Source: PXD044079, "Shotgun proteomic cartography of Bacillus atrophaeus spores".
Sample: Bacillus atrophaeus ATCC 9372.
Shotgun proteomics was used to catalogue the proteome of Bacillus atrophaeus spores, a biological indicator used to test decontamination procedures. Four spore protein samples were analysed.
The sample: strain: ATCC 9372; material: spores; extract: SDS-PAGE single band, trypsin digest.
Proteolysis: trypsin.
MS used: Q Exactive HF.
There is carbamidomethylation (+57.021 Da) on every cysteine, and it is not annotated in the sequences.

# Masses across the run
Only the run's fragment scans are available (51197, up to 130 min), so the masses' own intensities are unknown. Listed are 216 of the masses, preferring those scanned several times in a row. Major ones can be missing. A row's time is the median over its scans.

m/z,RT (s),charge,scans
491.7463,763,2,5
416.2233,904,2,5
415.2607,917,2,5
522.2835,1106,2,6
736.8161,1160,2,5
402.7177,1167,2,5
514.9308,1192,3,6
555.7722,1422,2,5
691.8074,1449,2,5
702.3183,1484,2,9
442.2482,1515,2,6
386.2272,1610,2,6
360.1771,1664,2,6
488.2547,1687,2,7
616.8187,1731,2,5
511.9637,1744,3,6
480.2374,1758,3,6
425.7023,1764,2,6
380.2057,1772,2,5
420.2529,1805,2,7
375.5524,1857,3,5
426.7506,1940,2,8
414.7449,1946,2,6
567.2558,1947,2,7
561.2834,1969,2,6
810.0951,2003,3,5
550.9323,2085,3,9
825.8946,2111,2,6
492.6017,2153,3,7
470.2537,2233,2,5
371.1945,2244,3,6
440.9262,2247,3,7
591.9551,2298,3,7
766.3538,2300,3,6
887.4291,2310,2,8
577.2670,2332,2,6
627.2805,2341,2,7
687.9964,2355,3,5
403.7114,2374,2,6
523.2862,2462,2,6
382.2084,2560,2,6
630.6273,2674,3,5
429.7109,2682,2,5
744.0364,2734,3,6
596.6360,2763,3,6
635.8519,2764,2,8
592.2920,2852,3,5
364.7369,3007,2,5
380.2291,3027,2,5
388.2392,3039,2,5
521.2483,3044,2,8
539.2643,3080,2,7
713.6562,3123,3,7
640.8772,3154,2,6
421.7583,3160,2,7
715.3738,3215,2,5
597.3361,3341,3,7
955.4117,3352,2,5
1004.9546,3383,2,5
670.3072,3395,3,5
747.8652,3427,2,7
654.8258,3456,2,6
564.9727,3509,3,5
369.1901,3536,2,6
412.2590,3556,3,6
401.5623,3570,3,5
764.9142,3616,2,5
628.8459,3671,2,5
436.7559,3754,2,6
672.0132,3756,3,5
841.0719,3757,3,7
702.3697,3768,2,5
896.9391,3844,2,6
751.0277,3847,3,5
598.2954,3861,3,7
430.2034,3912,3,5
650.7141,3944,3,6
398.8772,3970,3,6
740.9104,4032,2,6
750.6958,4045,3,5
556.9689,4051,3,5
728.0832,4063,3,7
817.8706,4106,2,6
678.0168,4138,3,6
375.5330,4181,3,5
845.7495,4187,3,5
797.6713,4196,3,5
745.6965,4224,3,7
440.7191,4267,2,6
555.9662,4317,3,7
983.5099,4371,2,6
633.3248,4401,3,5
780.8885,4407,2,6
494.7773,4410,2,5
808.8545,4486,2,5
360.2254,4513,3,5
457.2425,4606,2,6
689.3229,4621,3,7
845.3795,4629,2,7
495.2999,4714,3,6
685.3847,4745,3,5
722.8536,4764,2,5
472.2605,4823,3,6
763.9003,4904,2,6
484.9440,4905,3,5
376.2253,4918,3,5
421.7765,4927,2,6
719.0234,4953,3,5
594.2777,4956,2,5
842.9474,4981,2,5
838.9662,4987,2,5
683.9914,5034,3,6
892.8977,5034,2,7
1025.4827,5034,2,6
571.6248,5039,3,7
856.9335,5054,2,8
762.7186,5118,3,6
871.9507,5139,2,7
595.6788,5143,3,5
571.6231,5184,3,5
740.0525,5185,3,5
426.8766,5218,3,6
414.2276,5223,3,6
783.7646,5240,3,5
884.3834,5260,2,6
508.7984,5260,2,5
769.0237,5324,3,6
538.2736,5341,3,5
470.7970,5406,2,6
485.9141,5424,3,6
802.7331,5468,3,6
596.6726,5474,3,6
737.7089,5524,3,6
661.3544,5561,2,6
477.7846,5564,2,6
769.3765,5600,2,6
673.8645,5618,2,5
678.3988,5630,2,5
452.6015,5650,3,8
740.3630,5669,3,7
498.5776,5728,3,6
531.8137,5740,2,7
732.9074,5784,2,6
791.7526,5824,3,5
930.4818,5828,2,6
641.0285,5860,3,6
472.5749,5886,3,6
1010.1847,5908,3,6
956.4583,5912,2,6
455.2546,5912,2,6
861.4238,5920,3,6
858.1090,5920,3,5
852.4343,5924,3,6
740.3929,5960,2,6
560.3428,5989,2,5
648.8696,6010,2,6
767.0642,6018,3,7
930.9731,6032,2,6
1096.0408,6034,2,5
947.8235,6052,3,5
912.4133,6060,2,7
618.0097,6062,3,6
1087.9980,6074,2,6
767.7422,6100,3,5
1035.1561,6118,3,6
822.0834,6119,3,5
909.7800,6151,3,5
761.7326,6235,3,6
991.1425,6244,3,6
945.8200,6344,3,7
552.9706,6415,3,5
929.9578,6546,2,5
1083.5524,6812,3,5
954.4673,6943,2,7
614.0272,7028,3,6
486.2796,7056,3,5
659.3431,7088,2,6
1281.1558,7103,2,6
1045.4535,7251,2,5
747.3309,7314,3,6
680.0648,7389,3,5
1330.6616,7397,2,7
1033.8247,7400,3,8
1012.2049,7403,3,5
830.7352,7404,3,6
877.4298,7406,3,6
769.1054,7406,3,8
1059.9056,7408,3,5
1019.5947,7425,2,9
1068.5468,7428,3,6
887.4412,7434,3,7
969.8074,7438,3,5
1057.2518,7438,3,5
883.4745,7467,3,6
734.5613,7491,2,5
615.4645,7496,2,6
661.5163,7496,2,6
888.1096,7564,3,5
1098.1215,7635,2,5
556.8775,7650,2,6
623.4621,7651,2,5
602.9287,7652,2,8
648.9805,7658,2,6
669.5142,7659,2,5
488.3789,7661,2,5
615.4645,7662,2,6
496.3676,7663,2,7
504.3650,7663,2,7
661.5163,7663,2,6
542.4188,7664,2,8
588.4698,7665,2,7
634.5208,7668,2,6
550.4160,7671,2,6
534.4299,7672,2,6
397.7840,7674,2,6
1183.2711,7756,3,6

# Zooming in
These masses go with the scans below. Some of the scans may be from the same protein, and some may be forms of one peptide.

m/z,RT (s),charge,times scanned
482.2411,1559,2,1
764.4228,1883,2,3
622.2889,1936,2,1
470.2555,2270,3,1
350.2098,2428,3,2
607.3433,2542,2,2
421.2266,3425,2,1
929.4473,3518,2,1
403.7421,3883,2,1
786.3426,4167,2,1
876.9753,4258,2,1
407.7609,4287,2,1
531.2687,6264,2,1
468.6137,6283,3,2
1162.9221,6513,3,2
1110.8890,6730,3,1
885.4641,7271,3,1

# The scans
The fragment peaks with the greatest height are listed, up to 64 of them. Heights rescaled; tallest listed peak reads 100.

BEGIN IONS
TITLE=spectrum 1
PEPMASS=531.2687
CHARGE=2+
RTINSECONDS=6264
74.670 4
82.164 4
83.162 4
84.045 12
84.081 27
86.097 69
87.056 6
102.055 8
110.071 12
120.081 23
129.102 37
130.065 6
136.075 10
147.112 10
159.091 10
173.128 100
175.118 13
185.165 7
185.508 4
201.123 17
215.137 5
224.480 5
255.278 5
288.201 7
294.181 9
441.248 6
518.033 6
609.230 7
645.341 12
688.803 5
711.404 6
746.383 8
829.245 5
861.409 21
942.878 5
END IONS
Proposed peptide: SIDTGFFFK, probability 99%
Assignments:
84.081  immonium K-17
86.097  immonium L/I
120.081  immonium F
129.102  y(1)-18
147.112  y(1)
173.128  a(2)
201.123  b(2)
294.181  y(2)
441.248  y(3)
645.341  y(5)
746.383  y(6)
861.409  y(7)

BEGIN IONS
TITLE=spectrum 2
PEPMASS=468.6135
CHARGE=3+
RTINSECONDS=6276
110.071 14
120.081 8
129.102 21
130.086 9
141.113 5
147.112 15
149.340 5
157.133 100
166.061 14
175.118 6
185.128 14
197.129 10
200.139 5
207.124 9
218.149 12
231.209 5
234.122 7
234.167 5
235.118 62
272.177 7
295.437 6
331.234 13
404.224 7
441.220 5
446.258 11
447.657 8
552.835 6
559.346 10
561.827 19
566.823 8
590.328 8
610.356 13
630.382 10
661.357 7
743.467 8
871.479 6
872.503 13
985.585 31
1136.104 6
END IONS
Proposed peptide: ALPHLELALDLAK, probability 99%
Assignments:
110.071  immonium H
129.102  y(1)-18
130.086  y(1)-17
147.112  y(1)
157.133  a(2)
185.128  b(2)
200.139  y(2)-18
207.124  PH-28 internal
218.149  y(2)
235.118  PH internal
331.234  y(3)
446.258  y(4)
552.835  y(10)-18(2+)
559.346  y(5)
561.827  y(10)(2+)
590.328  PHLEL internal
610.356  y(11)(2+)
630.382  y(6)
661.357  b(6)
743.467  y(7)
872.503  y(8)
985.585  y(9)

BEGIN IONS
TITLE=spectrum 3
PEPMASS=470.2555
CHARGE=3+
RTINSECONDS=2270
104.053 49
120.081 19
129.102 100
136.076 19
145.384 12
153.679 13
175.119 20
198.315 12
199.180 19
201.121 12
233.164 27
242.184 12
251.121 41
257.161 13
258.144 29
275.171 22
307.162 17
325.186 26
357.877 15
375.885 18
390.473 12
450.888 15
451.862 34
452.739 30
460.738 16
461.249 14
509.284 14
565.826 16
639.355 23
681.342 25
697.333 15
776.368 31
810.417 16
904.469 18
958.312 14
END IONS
Proposed peptide: MFILKDEKEQK, probability 99%
Assignments:
104.053  immonium M
120.081  immonium F
129.102  y(1)-18
251.121  a(2)
257.161  y(2)-18
258.144  y(2)-17
275.171  y(2)
452.739  y(7)(2+)
509.284  y(8)(2+)
565.826  y(9)(2+)
639.355  y(10)(2+)
776.368  y(6)
904.469  y(7)

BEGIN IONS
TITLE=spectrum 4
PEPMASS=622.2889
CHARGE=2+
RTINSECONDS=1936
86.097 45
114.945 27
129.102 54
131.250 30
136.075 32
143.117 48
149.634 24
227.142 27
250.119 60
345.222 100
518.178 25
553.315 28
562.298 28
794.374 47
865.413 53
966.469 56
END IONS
Proposed peptide: NYTAAQEQYR, probability 90%
Assignments:
136.075  immonium Y
250.119  a(2)
794.374  y(6)
865.413  y(7)
966.469  y(8)

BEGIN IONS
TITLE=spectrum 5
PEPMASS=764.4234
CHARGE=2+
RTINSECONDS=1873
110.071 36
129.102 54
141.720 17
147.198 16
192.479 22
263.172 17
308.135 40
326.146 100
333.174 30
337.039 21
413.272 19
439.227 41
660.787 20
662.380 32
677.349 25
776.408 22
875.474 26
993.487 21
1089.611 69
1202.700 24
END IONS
Proposed peptide: TSHITIVVSEKKEG, probability 99%
Assignments:
110.071  immonium H
308.135  b(3)-18
326.146  b(3)
333.174  y(3)
413.272  TIVV internal
439.227  b(4)
662.380  b(12)(2+)
677.349  y(6)
776.408  y(7)
875.474  y(8)
1089.611  y(10)
1202.700  y(11)

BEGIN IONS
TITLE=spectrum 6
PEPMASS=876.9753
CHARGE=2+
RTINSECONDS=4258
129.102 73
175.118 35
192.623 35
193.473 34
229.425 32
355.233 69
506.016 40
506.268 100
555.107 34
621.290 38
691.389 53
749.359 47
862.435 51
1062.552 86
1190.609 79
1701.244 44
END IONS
Proposed peptide: LIQAHQTVLQDFPSR, probability 99%
Assignments:
175.118  y(1)
355.233  b(3)
506.268  y(4)
621.290  y(5)
691.389  b(6)
749.359  y(6)
862.435  y(7)
1062.552  y(9)
1190.609  y(10)

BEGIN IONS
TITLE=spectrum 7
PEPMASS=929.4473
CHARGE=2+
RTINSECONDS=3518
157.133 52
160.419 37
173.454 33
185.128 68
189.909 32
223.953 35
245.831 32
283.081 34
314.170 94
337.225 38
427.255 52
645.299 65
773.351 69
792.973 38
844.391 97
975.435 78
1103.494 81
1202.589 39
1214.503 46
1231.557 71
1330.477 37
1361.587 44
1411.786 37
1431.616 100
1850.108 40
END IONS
Proposed peptide: AIELAEQQMAQNQNNR, probability 99%
Assignments:
157.133  a(2)
185.128  b(2)
314.170  b(3)
427.255  b(4)
645.299  y(5)
773.351  y(6)
844.391  y(7)
975.435  y(8)
1103.494  y(9)
1214.503  y(10)-17
1231.557  y(10)
1431.616  y(12)

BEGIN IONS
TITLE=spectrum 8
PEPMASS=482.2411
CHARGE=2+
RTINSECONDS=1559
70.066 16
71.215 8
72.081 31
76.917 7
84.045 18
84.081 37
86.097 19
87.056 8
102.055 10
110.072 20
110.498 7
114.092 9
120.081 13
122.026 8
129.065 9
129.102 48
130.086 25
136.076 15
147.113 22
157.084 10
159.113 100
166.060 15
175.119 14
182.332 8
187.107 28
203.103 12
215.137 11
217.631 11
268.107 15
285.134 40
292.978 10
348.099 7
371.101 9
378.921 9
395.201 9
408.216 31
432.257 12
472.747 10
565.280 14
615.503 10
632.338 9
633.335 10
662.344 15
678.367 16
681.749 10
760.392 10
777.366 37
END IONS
Proposed peptide: SVDTESVAR, probability 99%
Assignments:
72.081  immonium V
84.045  immonium E-18
102.055  immonium E
159.113  a(2)
175.119  y(1)
187.107  b(2)
432.257  y(4)
662.344  y(6)
777.366  y(7)

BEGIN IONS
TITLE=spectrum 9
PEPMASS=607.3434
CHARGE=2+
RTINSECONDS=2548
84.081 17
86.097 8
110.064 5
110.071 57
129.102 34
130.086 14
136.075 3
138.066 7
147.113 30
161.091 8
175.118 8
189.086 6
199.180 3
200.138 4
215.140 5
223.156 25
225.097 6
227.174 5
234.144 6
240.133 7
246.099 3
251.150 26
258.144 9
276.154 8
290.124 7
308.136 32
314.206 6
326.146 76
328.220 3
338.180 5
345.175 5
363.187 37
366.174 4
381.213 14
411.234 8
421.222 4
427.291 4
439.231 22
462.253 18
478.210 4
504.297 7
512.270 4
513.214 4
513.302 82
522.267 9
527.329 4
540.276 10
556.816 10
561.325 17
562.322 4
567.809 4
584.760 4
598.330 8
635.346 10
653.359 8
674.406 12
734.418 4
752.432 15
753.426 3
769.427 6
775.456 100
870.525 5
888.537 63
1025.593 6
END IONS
Compared with scan 5, the neutral mass is about 314.16 Da lighter. The peaks in common include scan 5's b(3) and b(4). Shifted by that mass: that scan's y(6) to 363.187 (y(3) here), y(7) to 462.253 (y(4) here), y(8) to 561.325 (y(5) here), y(10) to 775.456 (y(7) here), y(11) to 888.537 (y(8) here).
Proposed peptide: TSHITIVVSEK, probability 99%
Assignments:
84.081  immonium K-17
86.097  immonium L/I
110.071  immonium H
129.102  y(1)-18
130.086  y(1)-17
147.113  y(1)
161.091  a(2)
189.086  b(2)
215.140  IT internal
223.156  HI-28 internal
225.097  SH internal
251.150  HI internal
258.144  y(2)-18
276.154  y(2)
308.136  b(3)-18
314.206  TIV internal
326.146  b(3)
328.220  ITI internal
338.180  SHI internal
345.175  y(3)-18
363.187  y(3)
411.234  a(4)
421.222  b(4)-18
427.291  ITIV internal
439.231  b(4)
462.253  y(4)
504.297  y(9)-18(2+)
513.302  y(9)(2+)
522.267  b(5)-18
540.276  b(5)
556.816  y(10)(2+)
561.325  y(5)
598.330  parent-18(2+)
635.346  b(6)-18
653.359  b(6)
674.406  y(6)
734.418  b(7)-18
752.432  b(7)
775.456  y(7)
870.525  y(8)-18
888.537  y(8)
1025.593  y(9)

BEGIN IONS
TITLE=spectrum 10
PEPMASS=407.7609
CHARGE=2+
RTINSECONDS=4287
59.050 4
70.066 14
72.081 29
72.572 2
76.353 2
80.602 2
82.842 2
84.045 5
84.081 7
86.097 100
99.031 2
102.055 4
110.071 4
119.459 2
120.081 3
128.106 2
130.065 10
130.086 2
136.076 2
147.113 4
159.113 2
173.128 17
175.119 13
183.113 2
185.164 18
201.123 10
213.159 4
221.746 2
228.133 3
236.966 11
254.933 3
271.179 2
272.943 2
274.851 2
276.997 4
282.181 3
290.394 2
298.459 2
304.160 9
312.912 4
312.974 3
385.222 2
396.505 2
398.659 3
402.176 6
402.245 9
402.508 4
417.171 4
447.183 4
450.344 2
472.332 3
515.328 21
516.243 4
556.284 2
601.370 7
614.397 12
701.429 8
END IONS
Proposed peptide: LSVINLR, probability 99%
Assignments:
72.081  immonium V
86.097  immonium L/I
173.128  a(2)
175.119  y(1)
183.113  b(2)-18
185.164  VI-28 internal
201.123  b(2)
213.159  VI internal
228.133  IN internal
271.179  y(2)-17
282.181  b(3)-18
385.222  y(3)-17
402.245  y(3)
515.328  y(4)
614.397  y(5)
701.429  y(6)

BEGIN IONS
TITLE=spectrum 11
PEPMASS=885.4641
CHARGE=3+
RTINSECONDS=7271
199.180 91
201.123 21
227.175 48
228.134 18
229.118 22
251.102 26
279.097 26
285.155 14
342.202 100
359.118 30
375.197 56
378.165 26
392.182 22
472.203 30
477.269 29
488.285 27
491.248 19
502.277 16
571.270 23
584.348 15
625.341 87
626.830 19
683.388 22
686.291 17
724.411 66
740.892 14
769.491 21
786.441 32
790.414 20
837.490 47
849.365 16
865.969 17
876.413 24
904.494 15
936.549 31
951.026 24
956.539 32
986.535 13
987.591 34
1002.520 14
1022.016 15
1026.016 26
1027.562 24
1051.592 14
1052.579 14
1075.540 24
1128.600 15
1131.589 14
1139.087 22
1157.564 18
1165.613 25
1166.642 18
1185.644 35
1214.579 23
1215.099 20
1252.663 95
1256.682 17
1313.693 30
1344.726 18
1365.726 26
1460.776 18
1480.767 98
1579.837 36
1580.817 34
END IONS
Proposed peptide: LLDYVDENLVDISNDVIVHIAER, probability 99%
Assignments:
199.180  a(2)
201.123  IS internal
227.175  b(2)
228.134  NL internal
229.118  LD internal
251.102  DY-28 internal
279.097  DY internal
342.202  b(3)
359.118  DEN internal
375.197  y(3)
378.165  DYV internal
392.182  LDY internal
472.203  DENL internal
488.285  y(4)
491.248  LDYV internal
625.341  y(5)
626.830  y(11)(2+)
683.388  y(12)(2+)
724.411  y(6)
740.892  y(13)(2+)
790.414  y(14)(2+)
837.490  y(7)
936.549  y(8)
1026.016  y(18)(2+)
1051.592  y(9)
1075.540  b(9)
1131.589  b(20)-18(2+)
1157.564  b(10)-17
1165.613  y(10)
1214.579  y(21)(2+)
1252.663  y(11)
1365.726  y(12)
1480.767  y(13)
1579.837  y(14)

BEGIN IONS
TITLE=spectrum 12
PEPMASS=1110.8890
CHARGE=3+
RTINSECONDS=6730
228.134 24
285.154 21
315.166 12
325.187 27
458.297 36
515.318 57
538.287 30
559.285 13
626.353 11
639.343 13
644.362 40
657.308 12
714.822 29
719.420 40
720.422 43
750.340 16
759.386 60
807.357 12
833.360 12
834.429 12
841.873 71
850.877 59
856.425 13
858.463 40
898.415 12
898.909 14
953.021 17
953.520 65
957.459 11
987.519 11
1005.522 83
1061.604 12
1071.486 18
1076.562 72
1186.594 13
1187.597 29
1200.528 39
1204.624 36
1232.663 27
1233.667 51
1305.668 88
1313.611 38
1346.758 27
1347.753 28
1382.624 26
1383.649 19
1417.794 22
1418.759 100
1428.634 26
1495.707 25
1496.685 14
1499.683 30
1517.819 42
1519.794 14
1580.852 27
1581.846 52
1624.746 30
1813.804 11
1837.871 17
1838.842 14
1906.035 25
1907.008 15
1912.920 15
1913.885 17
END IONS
Proposed peptide: SAIANAEHNYELDANSLVITQAFVDEGPTLK, probability 99%
Assignments:
315.166  NSL internal
325.187  b(4)-18
458.297  y(4)
515.318  y(5)
626.353  y(6)-18
644.362  y(6)
714.822  b(13)(2+)
750.340  b(14)(2+)
759.386  y(7)
807.357  b(15)(2+)
841.873  b(16)-18(2+)
850.877  b(16)(2+)
858.463  y(8)
898.415  b(17)-18(2+)
898.909  b(17)-17(2+)
987.519  y(9)-18
1005.522  y(9)
1071.486  b(10)
1076.562  y(10)
1187.597  y(11)-17
1200.528  b(11)
1204.624  y(11)
1305.668  y(12)
1313.611  b(12)
1418.759  y(13)
1428.634  b(13)
1499.683  b(14)
1517.819  y(14)
1912.920  b(18)
Likely interfering peptide: NLGVNVELDNSEWNVYIDK/2 at m/z 1111.04, with b(2) 228.134, b(3) 285.154, y(4) 538.287, y(11) 1382.624, y(12) 1495.707, y(13) 1624.746

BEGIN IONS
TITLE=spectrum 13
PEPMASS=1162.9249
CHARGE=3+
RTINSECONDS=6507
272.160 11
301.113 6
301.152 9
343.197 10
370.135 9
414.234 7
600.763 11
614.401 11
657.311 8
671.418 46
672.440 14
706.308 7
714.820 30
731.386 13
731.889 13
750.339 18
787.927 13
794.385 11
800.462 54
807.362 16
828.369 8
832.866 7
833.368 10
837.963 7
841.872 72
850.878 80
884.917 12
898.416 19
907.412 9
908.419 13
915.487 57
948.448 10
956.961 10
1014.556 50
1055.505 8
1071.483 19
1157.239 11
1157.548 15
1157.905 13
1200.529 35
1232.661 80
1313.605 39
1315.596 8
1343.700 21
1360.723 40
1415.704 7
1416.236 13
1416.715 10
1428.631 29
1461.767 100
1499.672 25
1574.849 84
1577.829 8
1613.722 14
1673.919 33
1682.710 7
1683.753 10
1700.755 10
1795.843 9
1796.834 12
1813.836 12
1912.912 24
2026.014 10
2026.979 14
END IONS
Against scan 12, this peptide measures about 156.11 Da heavier. Recurring here: that scan's b(12), b(13), b(13)(2+), b(14), b(14)(2+), b(15)(2+), b(16)(2+) and b(18). Moved by the same mass: that scan's y(4) to 614.401 (y(5) here), y(5) to 671.418 (y(6) here), y(6) to 800.462 (y(7) here), y(7) to 915.487 (y(8) here), y(8) to 1014.556 (y(9) here).
Proposed peptide: SAIANAEHNYELDANSLVITQAFVDEGPTLKR, probability 99%
Assignments:
272.160  b(3)
301.113  DAN internal
301.152  TQA internal
343.197  b(4)
414.234  NSLV internal
600.763  b(11)(2+)
614.401  y(5)
657.311  b(7)
671.418  y(6)
706.308  b(13)-17(2+)
714.820  b(13)(2+)
731.386  y(13)(2+)
731.889  y(13)(2+) iso1
750.339  b(14)(2+)
787.927  y(14)(2+)
794.385  b(8)
800.462  y(7)
807.362  b(15)(2+)
841.872  b(16)-18(2+)
850.878  b(16)(2+)
898.416  b(17)-18(2+)
907.412  b(17)(2+)
908.419  b(9)
915.487  y(8)
948.448  b(18)-17(2+)
956.961  b(18)(2+)
1014.556  y(9)
1055.505  b(20)-17(2+)
1071.483  b(10)
1157.239  parent-17(3+)
1200.529  b(11)
1232.661  y(11)
1313.605  b(12)
1343.700  y(12)-17
1360.723  y(12)
1415.704  y(25)(2+)
1428.631  b(13)
1461.767  y(13)
1499.672  b(14)
1574.849  y(14)
1613.722  b(15)
1673.919  y(15)
1700.755  b(16)
1813.836  b(17)
1912.912  b(18)

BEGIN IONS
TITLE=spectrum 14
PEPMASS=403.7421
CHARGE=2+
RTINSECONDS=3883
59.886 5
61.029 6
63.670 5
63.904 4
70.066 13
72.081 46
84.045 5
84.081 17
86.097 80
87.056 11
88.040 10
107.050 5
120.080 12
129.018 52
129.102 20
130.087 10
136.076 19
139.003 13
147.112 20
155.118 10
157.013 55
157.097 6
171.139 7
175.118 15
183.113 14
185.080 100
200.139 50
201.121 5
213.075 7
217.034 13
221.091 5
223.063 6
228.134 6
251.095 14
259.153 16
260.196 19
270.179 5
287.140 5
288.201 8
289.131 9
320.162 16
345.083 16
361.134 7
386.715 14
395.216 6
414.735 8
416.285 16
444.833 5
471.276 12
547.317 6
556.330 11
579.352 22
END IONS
Proposed peptide: NLYGVLK, probability 90%
Assignments:
72.081  immonium V
84.081  immonium K-17
86.097  immonium L/I
87.056  a(1)
129.102  y(1)-18
130.087  y(1)-17
136.076  immonium Y
147.112  y(1)
200.139  a(2)
228.134  b(2)
260.196  y(2)
270.179  GVL internal
320.162  YGV internal
416.285  y(4)
579.352  y(5)

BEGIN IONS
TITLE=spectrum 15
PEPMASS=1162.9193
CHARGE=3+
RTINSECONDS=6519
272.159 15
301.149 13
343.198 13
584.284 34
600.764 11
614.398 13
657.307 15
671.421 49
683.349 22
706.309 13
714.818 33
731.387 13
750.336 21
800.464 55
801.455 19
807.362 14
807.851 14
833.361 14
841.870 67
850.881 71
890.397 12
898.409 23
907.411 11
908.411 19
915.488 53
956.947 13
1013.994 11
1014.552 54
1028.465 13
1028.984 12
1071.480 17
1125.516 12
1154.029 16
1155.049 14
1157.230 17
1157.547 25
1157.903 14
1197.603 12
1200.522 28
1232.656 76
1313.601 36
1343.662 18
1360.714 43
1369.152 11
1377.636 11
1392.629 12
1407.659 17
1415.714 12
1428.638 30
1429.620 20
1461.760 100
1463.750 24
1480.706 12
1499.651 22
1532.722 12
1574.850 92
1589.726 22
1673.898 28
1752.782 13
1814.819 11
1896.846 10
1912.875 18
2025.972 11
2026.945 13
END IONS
The same precursor as scan 13 and at about the same time. Recurring here: scan 13's y(9), y(11), y(12), y(13), y(13)(2+), y(14), y(15) and y(25)(2+).
Proposed peptide: SAIANAEHNYELDANSLVITQAFVDEGPTLKR, probability 99%
Assignments:
272.159  b(3)
301.149  TQA internal
343.198  b(4)
600.764  b(11)(2+)
614.398  y(5)
657.307  b(12)(2+)
671.421  y(6)
706.309  b(13)-17(2+)
714.818  b(13)(2+)
731.387  y(13)(2+)
750.336  b(14)(2+)
800.464  y(7)
807.362  b(15)(2+)
841.870  b(16)-18(2+)
850.881  b(16)(2+)
890.397  b(9)-18
898.409  b(17)-18(2+)
907.411  b(17)(2+)
908.411  b(9)
915.488  y(8)
956.947  b(18)(2+)
1014.552  y(9)
1071.480  b(10)
1155.049  b(22)-17(2+)
1157.230  parent-17(3+)
1200.522  b(11)
1232.656  y(11)
1313.601  b(12)
1360.714  y(12)
1415.714  y(25)(2+)
1428.638  b(13)
1461.760  y(13)
1499.651  b(14)
1574.850  y(14)
1673.898  y(15)
1912.875  b(18)
2025.972  b(19)

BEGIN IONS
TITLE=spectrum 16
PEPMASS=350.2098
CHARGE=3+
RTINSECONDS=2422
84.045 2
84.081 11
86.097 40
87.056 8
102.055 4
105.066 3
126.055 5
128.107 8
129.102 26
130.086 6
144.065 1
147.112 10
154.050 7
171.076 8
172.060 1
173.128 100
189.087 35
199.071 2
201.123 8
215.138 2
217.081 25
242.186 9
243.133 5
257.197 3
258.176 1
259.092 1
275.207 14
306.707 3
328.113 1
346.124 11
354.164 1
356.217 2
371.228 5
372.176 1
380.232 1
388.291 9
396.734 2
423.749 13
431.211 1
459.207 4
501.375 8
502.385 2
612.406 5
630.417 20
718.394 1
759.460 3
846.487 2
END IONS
Proposed peptide: unknown

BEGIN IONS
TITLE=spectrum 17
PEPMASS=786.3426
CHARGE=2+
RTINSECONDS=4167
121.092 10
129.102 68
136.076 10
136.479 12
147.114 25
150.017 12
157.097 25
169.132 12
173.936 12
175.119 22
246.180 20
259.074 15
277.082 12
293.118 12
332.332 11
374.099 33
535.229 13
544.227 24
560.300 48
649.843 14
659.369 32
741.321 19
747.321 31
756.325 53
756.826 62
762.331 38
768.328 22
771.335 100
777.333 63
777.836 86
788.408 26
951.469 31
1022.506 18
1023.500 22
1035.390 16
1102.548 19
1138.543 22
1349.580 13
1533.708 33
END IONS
Proposed peptide: unassigned

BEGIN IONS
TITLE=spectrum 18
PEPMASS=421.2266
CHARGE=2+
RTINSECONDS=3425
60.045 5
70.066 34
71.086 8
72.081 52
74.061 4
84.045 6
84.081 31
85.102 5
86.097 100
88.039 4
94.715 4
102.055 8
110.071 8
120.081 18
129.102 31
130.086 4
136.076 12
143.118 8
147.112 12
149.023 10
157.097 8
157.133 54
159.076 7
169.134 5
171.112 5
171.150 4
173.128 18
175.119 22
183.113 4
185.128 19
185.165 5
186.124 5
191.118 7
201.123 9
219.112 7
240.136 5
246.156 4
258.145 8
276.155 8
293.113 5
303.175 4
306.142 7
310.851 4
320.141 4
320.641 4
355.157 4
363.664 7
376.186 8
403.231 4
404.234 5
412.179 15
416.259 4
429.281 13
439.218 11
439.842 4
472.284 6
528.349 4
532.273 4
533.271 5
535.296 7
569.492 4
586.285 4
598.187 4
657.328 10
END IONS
Proposed peptide: ALAFYEK, probability 95%
Assignments:
84.045  immonium E-18
84.081  immonium K-17
86.097  immonium L/I
102.055  immonium E
120.081  immonium F
129.102  y(1)-18
130.086  y(1)-17
136.076  immonium Y
147.112  y(1)
157.133  a(2)
185.128  b(2)
258.145  y(2)-18
276.155  y(2)
403.231  b(4)
439.218  y(3)
586.285  y(4)
657.328  y(5)

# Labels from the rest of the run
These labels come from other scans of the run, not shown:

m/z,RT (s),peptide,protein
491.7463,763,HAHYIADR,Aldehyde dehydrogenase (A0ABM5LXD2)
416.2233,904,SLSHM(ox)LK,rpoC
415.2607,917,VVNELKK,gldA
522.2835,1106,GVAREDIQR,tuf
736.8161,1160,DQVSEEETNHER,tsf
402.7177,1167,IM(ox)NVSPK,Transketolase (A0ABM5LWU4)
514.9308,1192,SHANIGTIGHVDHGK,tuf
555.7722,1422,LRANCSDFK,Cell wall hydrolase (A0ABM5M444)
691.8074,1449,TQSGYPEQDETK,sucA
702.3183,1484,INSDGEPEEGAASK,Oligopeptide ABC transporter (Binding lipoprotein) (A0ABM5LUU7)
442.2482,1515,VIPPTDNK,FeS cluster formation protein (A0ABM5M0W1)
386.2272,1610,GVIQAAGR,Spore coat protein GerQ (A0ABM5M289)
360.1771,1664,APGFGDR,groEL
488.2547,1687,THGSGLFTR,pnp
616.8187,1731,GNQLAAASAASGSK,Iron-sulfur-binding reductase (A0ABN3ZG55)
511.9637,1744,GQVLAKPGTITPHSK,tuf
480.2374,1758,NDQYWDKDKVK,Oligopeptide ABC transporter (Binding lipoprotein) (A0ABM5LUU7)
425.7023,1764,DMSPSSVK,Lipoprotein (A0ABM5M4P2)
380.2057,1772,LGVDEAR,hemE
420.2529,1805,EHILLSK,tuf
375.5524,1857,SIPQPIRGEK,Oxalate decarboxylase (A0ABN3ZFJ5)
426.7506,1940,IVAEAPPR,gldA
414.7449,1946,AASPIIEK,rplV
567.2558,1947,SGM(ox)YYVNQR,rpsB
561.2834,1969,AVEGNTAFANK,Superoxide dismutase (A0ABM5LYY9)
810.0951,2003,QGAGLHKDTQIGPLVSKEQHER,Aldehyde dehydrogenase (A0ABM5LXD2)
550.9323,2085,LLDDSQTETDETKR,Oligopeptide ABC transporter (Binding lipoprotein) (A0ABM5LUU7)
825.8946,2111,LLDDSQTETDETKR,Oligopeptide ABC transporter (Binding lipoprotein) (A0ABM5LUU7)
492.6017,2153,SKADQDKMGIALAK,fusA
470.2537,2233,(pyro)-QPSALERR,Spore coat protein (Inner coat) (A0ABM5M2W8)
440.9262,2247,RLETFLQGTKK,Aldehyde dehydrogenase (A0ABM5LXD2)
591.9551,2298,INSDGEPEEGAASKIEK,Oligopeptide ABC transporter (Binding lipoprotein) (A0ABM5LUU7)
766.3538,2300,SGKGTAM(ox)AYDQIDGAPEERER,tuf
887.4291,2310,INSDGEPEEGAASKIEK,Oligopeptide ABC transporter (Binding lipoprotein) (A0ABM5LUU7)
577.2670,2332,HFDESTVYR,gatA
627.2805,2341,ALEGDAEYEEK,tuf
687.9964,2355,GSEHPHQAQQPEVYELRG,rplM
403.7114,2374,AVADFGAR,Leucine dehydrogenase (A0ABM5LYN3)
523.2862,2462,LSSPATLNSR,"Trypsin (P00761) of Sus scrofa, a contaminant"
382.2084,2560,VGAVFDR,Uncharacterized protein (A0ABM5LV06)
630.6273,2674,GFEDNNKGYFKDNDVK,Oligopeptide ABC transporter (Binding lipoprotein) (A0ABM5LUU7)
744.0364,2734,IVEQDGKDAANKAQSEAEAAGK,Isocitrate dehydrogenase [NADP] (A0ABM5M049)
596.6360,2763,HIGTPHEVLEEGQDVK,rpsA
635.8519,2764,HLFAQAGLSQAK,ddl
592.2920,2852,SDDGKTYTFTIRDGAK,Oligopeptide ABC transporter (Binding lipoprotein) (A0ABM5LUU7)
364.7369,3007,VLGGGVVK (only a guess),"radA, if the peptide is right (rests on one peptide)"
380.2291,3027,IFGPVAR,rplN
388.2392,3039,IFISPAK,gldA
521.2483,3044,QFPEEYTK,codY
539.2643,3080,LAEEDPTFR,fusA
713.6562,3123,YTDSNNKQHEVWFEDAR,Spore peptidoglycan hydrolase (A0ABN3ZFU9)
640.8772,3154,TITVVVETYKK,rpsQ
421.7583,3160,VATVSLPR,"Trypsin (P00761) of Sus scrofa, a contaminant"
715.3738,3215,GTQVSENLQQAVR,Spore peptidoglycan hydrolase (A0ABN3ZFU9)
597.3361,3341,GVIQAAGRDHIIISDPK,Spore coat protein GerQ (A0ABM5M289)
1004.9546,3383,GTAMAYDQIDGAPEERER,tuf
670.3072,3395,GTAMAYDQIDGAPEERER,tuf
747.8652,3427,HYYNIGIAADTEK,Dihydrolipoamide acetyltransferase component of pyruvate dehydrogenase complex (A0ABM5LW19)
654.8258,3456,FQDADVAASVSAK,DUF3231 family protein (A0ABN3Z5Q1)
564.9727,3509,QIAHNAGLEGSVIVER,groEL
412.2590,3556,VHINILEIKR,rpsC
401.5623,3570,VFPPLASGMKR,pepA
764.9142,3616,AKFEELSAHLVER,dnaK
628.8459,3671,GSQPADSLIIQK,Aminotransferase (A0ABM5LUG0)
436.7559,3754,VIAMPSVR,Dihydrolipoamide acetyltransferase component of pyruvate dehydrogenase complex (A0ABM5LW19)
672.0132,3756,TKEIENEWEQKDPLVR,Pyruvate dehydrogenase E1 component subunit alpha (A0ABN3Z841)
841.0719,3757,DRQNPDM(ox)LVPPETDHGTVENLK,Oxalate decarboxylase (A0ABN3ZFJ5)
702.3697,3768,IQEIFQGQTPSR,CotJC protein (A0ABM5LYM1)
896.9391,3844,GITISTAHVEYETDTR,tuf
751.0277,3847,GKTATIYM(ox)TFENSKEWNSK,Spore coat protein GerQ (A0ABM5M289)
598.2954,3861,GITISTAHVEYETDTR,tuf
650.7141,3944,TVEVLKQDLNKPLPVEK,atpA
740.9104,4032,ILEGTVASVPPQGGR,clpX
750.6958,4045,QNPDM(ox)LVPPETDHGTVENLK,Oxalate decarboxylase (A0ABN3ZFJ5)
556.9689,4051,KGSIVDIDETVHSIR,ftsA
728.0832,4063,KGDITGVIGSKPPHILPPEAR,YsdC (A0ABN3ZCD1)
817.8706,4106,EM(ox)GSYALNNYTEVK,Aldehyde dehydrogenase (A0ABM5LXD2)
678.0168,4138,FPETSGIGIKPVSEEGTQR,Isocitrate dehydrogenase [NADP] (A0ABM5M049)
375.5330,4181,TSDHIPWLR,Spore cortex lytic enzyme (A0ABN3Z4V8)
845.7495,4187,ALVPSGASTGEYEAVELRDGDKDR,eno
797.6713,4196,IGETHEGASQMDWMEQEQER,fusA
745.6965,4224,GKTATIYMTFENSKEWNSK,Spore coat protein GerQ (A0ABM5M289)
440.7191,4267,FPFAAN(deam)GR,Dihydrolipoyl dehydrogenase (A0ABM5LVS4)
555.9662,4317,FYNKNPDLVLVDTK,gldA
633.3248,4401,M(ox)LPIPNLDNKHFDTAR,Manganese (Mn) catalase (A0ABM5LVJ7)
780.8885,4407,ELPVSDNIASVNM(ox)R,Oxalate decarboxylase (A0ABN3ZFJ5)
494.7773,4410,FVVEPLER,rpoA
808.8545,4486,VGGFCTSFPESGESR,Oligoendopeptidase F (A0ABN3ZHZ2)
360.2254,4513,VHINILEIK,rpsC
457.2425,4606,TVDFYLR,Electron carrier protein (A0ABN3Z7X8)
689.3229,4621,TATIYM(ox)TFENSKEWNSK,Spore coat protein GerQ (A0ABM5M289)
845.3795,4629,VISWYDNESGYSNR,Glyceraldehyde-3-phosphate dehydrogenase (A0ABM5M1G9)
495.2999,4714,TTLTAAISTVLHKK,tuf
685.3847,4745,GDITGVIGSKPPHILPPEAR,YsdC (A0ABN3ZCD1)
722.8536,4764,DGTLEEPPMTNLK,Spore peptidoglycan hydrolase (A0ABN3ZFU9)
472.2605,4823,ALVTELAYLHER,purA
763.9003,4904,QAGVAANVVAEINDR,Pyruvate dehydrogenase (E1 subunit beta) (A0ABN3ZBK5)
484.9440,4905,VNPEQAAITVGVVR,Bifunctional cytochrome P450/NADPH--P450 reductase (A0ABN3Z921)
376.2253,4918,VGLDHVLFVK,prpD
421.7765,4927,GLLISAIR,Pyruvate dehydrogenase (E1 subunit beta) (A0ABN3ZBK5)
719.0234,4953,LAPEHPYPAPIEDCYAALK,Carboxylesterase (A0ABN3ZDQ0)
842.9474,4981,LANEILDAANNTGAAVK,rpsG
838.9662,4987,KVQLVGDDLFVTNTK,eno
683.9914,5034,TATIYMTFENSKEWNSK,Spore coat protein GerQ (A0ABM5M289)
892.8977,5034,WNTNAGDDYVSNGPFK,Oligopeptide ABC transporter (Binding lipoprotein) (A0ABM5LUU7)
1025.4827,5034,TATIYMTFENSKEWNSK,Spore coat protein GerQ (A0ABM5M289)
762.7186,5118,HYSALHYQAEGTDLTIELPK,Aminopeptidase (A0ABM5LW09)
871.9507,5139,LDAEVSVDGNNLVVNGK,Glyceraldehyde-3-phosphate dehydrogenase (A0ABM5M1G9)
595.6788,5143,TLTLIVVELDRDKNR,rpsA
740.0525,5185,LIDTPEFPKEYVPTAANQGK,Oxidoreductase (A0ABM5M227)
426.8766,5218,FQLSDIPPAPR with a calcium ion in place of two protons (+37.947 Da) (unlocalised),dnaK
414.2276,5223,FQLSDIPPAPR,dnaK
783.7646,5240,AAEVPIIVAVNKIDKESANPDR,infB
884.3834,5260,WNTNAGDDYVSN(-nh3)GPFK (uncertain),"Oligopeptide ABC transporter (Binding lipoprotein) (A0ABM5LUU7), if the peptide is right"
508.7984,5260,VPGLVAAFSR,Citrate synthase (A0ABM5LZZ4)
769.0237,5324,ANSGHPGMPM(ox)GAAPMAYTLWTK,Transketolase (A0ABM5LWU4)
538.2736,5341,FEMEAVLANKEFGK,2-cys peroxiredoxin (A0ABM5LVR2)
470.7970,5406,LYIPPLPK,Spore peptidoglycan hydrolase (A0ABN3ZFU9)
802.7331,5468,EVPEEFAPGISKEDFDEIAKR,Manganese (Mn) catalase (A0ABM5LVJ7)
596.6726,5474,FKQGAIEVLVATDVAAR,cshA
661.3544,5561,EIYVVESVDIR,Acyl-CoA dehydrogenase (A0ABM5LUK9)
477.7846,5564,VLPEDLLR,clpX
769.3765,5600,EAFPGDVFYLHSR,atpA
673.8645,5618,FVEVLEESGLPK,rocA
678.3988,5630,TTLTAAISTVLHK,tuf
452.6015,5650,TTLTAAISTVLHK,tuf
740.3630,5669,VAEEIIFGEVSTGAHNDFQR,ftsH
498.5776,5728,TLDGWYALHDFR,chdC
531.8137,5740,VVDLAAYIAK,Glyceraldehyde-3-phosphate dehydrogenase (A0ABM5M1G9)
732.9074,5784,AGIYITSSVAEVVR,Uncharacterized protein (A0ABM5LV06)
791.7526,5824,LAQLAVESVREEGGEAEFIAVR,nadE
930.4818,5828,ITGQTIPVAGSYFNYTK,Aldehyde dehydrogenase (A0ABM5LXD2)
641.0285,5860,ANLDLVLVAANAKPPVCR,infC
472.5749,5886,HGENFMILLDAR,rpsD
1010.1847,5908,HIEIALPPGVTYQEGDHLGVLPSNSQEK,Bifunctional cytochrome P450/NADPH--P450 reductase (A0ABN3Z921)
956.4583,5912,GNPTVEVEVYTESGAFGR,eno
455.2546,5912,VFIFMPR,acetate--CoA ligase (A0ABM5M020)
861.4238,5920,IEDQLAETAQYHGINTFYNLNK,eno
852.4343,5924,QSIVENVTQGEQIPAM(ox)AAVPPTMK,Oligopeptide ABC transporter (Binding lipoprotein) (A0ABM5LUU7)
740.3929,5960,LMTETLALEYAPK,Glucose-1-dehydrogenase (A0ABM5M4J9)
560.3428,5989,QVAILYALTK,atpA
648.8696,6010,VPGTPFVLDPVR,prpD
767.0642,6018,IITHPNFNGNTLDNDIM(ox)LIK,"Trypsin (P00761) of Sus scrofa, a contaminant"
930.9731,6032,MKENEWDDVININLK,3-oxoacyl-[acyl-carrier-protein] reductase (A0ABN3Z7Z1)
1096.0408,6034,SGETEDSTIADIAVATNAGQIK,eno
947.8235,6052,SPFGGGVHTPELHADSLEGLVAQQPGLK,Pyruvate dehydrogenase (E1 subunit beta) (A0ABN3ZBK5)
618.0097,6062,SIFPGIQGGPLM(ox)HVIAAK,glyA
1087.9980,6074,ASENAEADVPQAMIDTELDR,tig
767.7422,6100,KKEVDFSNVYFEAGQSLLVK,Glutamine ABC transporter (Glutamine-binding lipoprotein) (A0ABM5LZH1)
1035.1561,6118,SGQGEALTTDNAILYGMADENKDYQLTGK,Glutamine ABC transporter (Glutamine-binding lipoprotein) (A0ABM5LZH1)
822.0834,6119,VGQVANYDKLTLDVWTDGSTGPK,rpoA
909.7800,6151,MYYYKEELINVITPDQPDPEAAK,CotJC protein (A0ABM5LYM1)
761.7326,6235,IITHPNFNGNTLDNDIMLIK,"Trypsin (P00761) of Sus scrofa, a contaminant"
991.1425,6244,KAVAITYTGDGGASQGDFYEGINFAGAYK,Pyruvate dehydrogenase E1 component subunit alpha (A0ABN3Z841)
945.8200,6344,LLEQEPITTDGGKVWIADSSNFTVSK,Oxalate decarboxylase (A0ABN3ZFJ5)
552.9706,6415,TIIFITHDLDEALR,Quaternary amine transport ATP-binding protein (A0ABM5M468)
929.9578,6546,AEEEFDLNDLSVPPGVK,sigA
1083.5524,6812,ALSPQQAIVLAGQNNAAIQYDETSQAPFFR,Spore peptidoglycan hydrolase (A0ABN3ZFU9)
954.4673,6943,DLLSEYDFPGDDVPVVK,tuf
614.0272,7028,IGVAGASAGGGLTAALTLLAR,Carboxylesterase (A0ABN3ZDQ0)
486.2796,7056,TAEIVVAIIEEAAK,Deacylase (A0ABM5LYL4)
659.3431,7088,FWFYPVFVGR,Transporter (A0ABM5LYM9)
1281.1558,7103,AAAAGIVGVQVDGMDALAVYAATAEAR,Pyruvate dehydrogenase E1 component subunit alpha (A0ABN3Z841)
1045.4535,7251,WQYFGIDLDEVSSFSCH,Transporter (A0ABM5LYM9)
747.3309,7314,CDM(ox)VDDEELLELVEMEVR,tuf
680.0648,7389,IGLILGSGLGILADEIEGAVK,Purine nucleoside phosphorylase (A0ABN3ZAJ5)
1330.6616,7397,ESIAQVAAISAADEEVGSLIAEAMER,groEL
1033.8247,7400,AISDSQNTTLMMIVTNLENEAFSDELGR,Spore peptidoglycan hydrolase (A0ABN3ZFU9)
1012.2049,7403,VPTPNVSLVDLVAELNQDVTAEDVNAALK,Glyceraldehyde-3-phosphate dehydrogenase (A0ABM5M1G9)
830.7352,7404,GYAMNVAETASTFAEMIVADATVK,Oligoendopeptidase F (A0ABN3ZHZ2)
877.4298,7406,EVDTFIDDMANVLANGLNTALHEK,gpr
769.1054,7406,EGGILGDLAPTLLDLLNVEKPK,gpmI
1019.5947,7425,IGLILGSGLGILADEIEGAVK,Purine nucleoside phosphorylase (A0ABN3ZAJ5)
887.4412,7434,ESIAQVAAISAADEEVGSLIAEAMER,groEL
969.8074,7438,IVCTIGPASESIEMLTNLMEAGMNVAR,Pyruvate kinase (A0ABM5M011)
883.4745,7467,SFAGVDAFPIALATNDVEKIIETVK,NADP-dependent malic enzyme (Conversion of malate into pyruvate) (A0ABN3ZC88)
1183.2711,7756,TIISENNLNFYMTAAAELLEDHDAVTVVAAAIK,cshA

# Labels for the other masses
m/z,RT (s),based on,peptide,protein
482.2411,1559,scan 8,SVDTESVAR,Response regulator aspartate phosphatase (A0ABM5LVQ4)
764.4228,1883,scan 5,TSHITIVVSEKKEG,rplV
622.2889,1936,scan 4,NYTAAQEQYR,Response regulator aspartate phosphatase (A0ABM5LVQ4)
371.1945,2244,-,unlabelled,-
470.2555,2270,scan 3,MFILKDEKEQK,Transcriptional antiterminator (BglG family) protein (A0ABN3Z7U0)
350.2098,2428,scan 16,unlabelled,-
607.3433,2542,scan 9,TSHITIVVSEK,rplV
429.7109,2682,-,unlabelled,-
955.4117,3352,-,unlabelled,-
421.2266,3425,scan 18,ALAFYEK,Response regulator aspartate phosphatase (A0ABM5LVQ4)
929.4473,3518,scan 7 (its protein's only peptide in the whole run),AIELAEQQMAQNQNNR,SspF (A0ABN3ZF84) (rests on one peptide)
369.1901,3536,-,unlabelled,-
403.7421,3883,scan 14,NLYGVLK,Nucleoside-diphosphate-sugar epimerase (A0ABN3ZER5)
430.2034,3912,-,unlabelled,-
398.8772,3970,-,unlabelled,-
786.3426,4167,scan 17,unlabelled,-
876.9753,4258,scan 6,LIQAHQTVLQDFPSR,DUF86 domain-containing protein (A0ABM5M0P5)
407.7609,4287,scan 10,LSVINLR,Nucleoside-diphosphate-sugar epimerase (A0ABN3ZER5)
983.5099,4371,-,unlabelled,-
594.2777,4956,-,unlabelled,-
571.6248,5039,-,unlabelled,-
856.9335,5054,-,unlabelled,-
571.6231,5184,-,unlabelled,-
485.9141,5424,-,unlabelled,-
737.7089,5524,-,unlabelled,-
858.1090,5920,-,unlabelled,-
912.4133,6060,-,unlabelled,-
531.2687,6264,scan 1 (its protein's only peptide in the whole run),SIDTGFFFK,Hydrolase (A0ABM5LZ91) (rests on one peptide)
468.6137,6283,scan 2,ALPHLELALDLAK,Response regulator aspartate phosphatase (A0ABM5LVQ4)
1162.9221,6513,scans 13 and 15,SAIANAEHNYELDANSLVITQAFVDEGPTLKR,rplV
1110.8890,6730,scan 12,SAIANAEHNYELDANSLVITQAFVDEGPTLK,rplV
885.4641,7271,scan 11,LLDYVDENLVDISNDVIVHIAER,Transcriptional antiterminator (BglG family) protein (A0ABN3Z7U0)
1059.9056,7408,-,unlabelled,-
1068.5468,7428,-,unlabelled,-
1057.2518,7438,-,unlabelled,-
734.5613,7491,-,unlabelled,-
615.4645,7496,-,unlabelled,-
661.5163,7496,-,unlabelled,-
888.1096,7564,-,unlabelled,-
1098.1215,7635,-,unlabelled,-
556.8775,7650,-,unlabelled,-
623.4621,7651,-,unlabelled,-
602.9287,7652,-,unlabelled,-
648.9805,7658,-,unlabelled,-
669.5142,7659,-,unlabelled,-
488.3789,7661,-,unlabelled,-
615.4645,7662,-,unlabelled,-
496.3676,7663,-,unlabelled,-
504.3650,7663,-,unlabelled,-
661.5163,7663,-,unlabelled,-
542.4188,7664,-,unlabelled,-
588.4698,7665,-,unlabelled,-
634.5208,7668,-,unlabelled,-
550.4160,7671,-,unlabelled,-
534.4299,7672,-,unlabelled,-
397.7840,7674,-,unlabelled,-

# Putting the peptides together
- Scans 2, 4, 8 and 18: 4 peptides of Response regulator aspartate phosphatase (BATR1942_03855, A0ABM5LVQ4). These scans cover residues 199-211, 274-283, 311-319 and 353-359 of its 376 residues.
- Scans 3 and 11: 2 peptides of Transcriptional antiterminator (BglG family) protein (BATR1942_04705, A0ABN3Z7U0). These scans cover residues 51-61 and 66-88 of its 281 residues.
- Scans 5, 9, 12, 13 and 15: 4 peptides of Large ribosomal subunit protein uL22 (rplV, A0ABM5M3M4). These scans cover residues 53-84 and 100-113 of its 113 residues.
- Scans 10 and 14: 2 peptides of Nucleoside-diphosphate-sugar epimerase (BATR1942_12880, A0ABN3ZER5). These scans cover residues 141-147 and 163-169 of its 254 residues.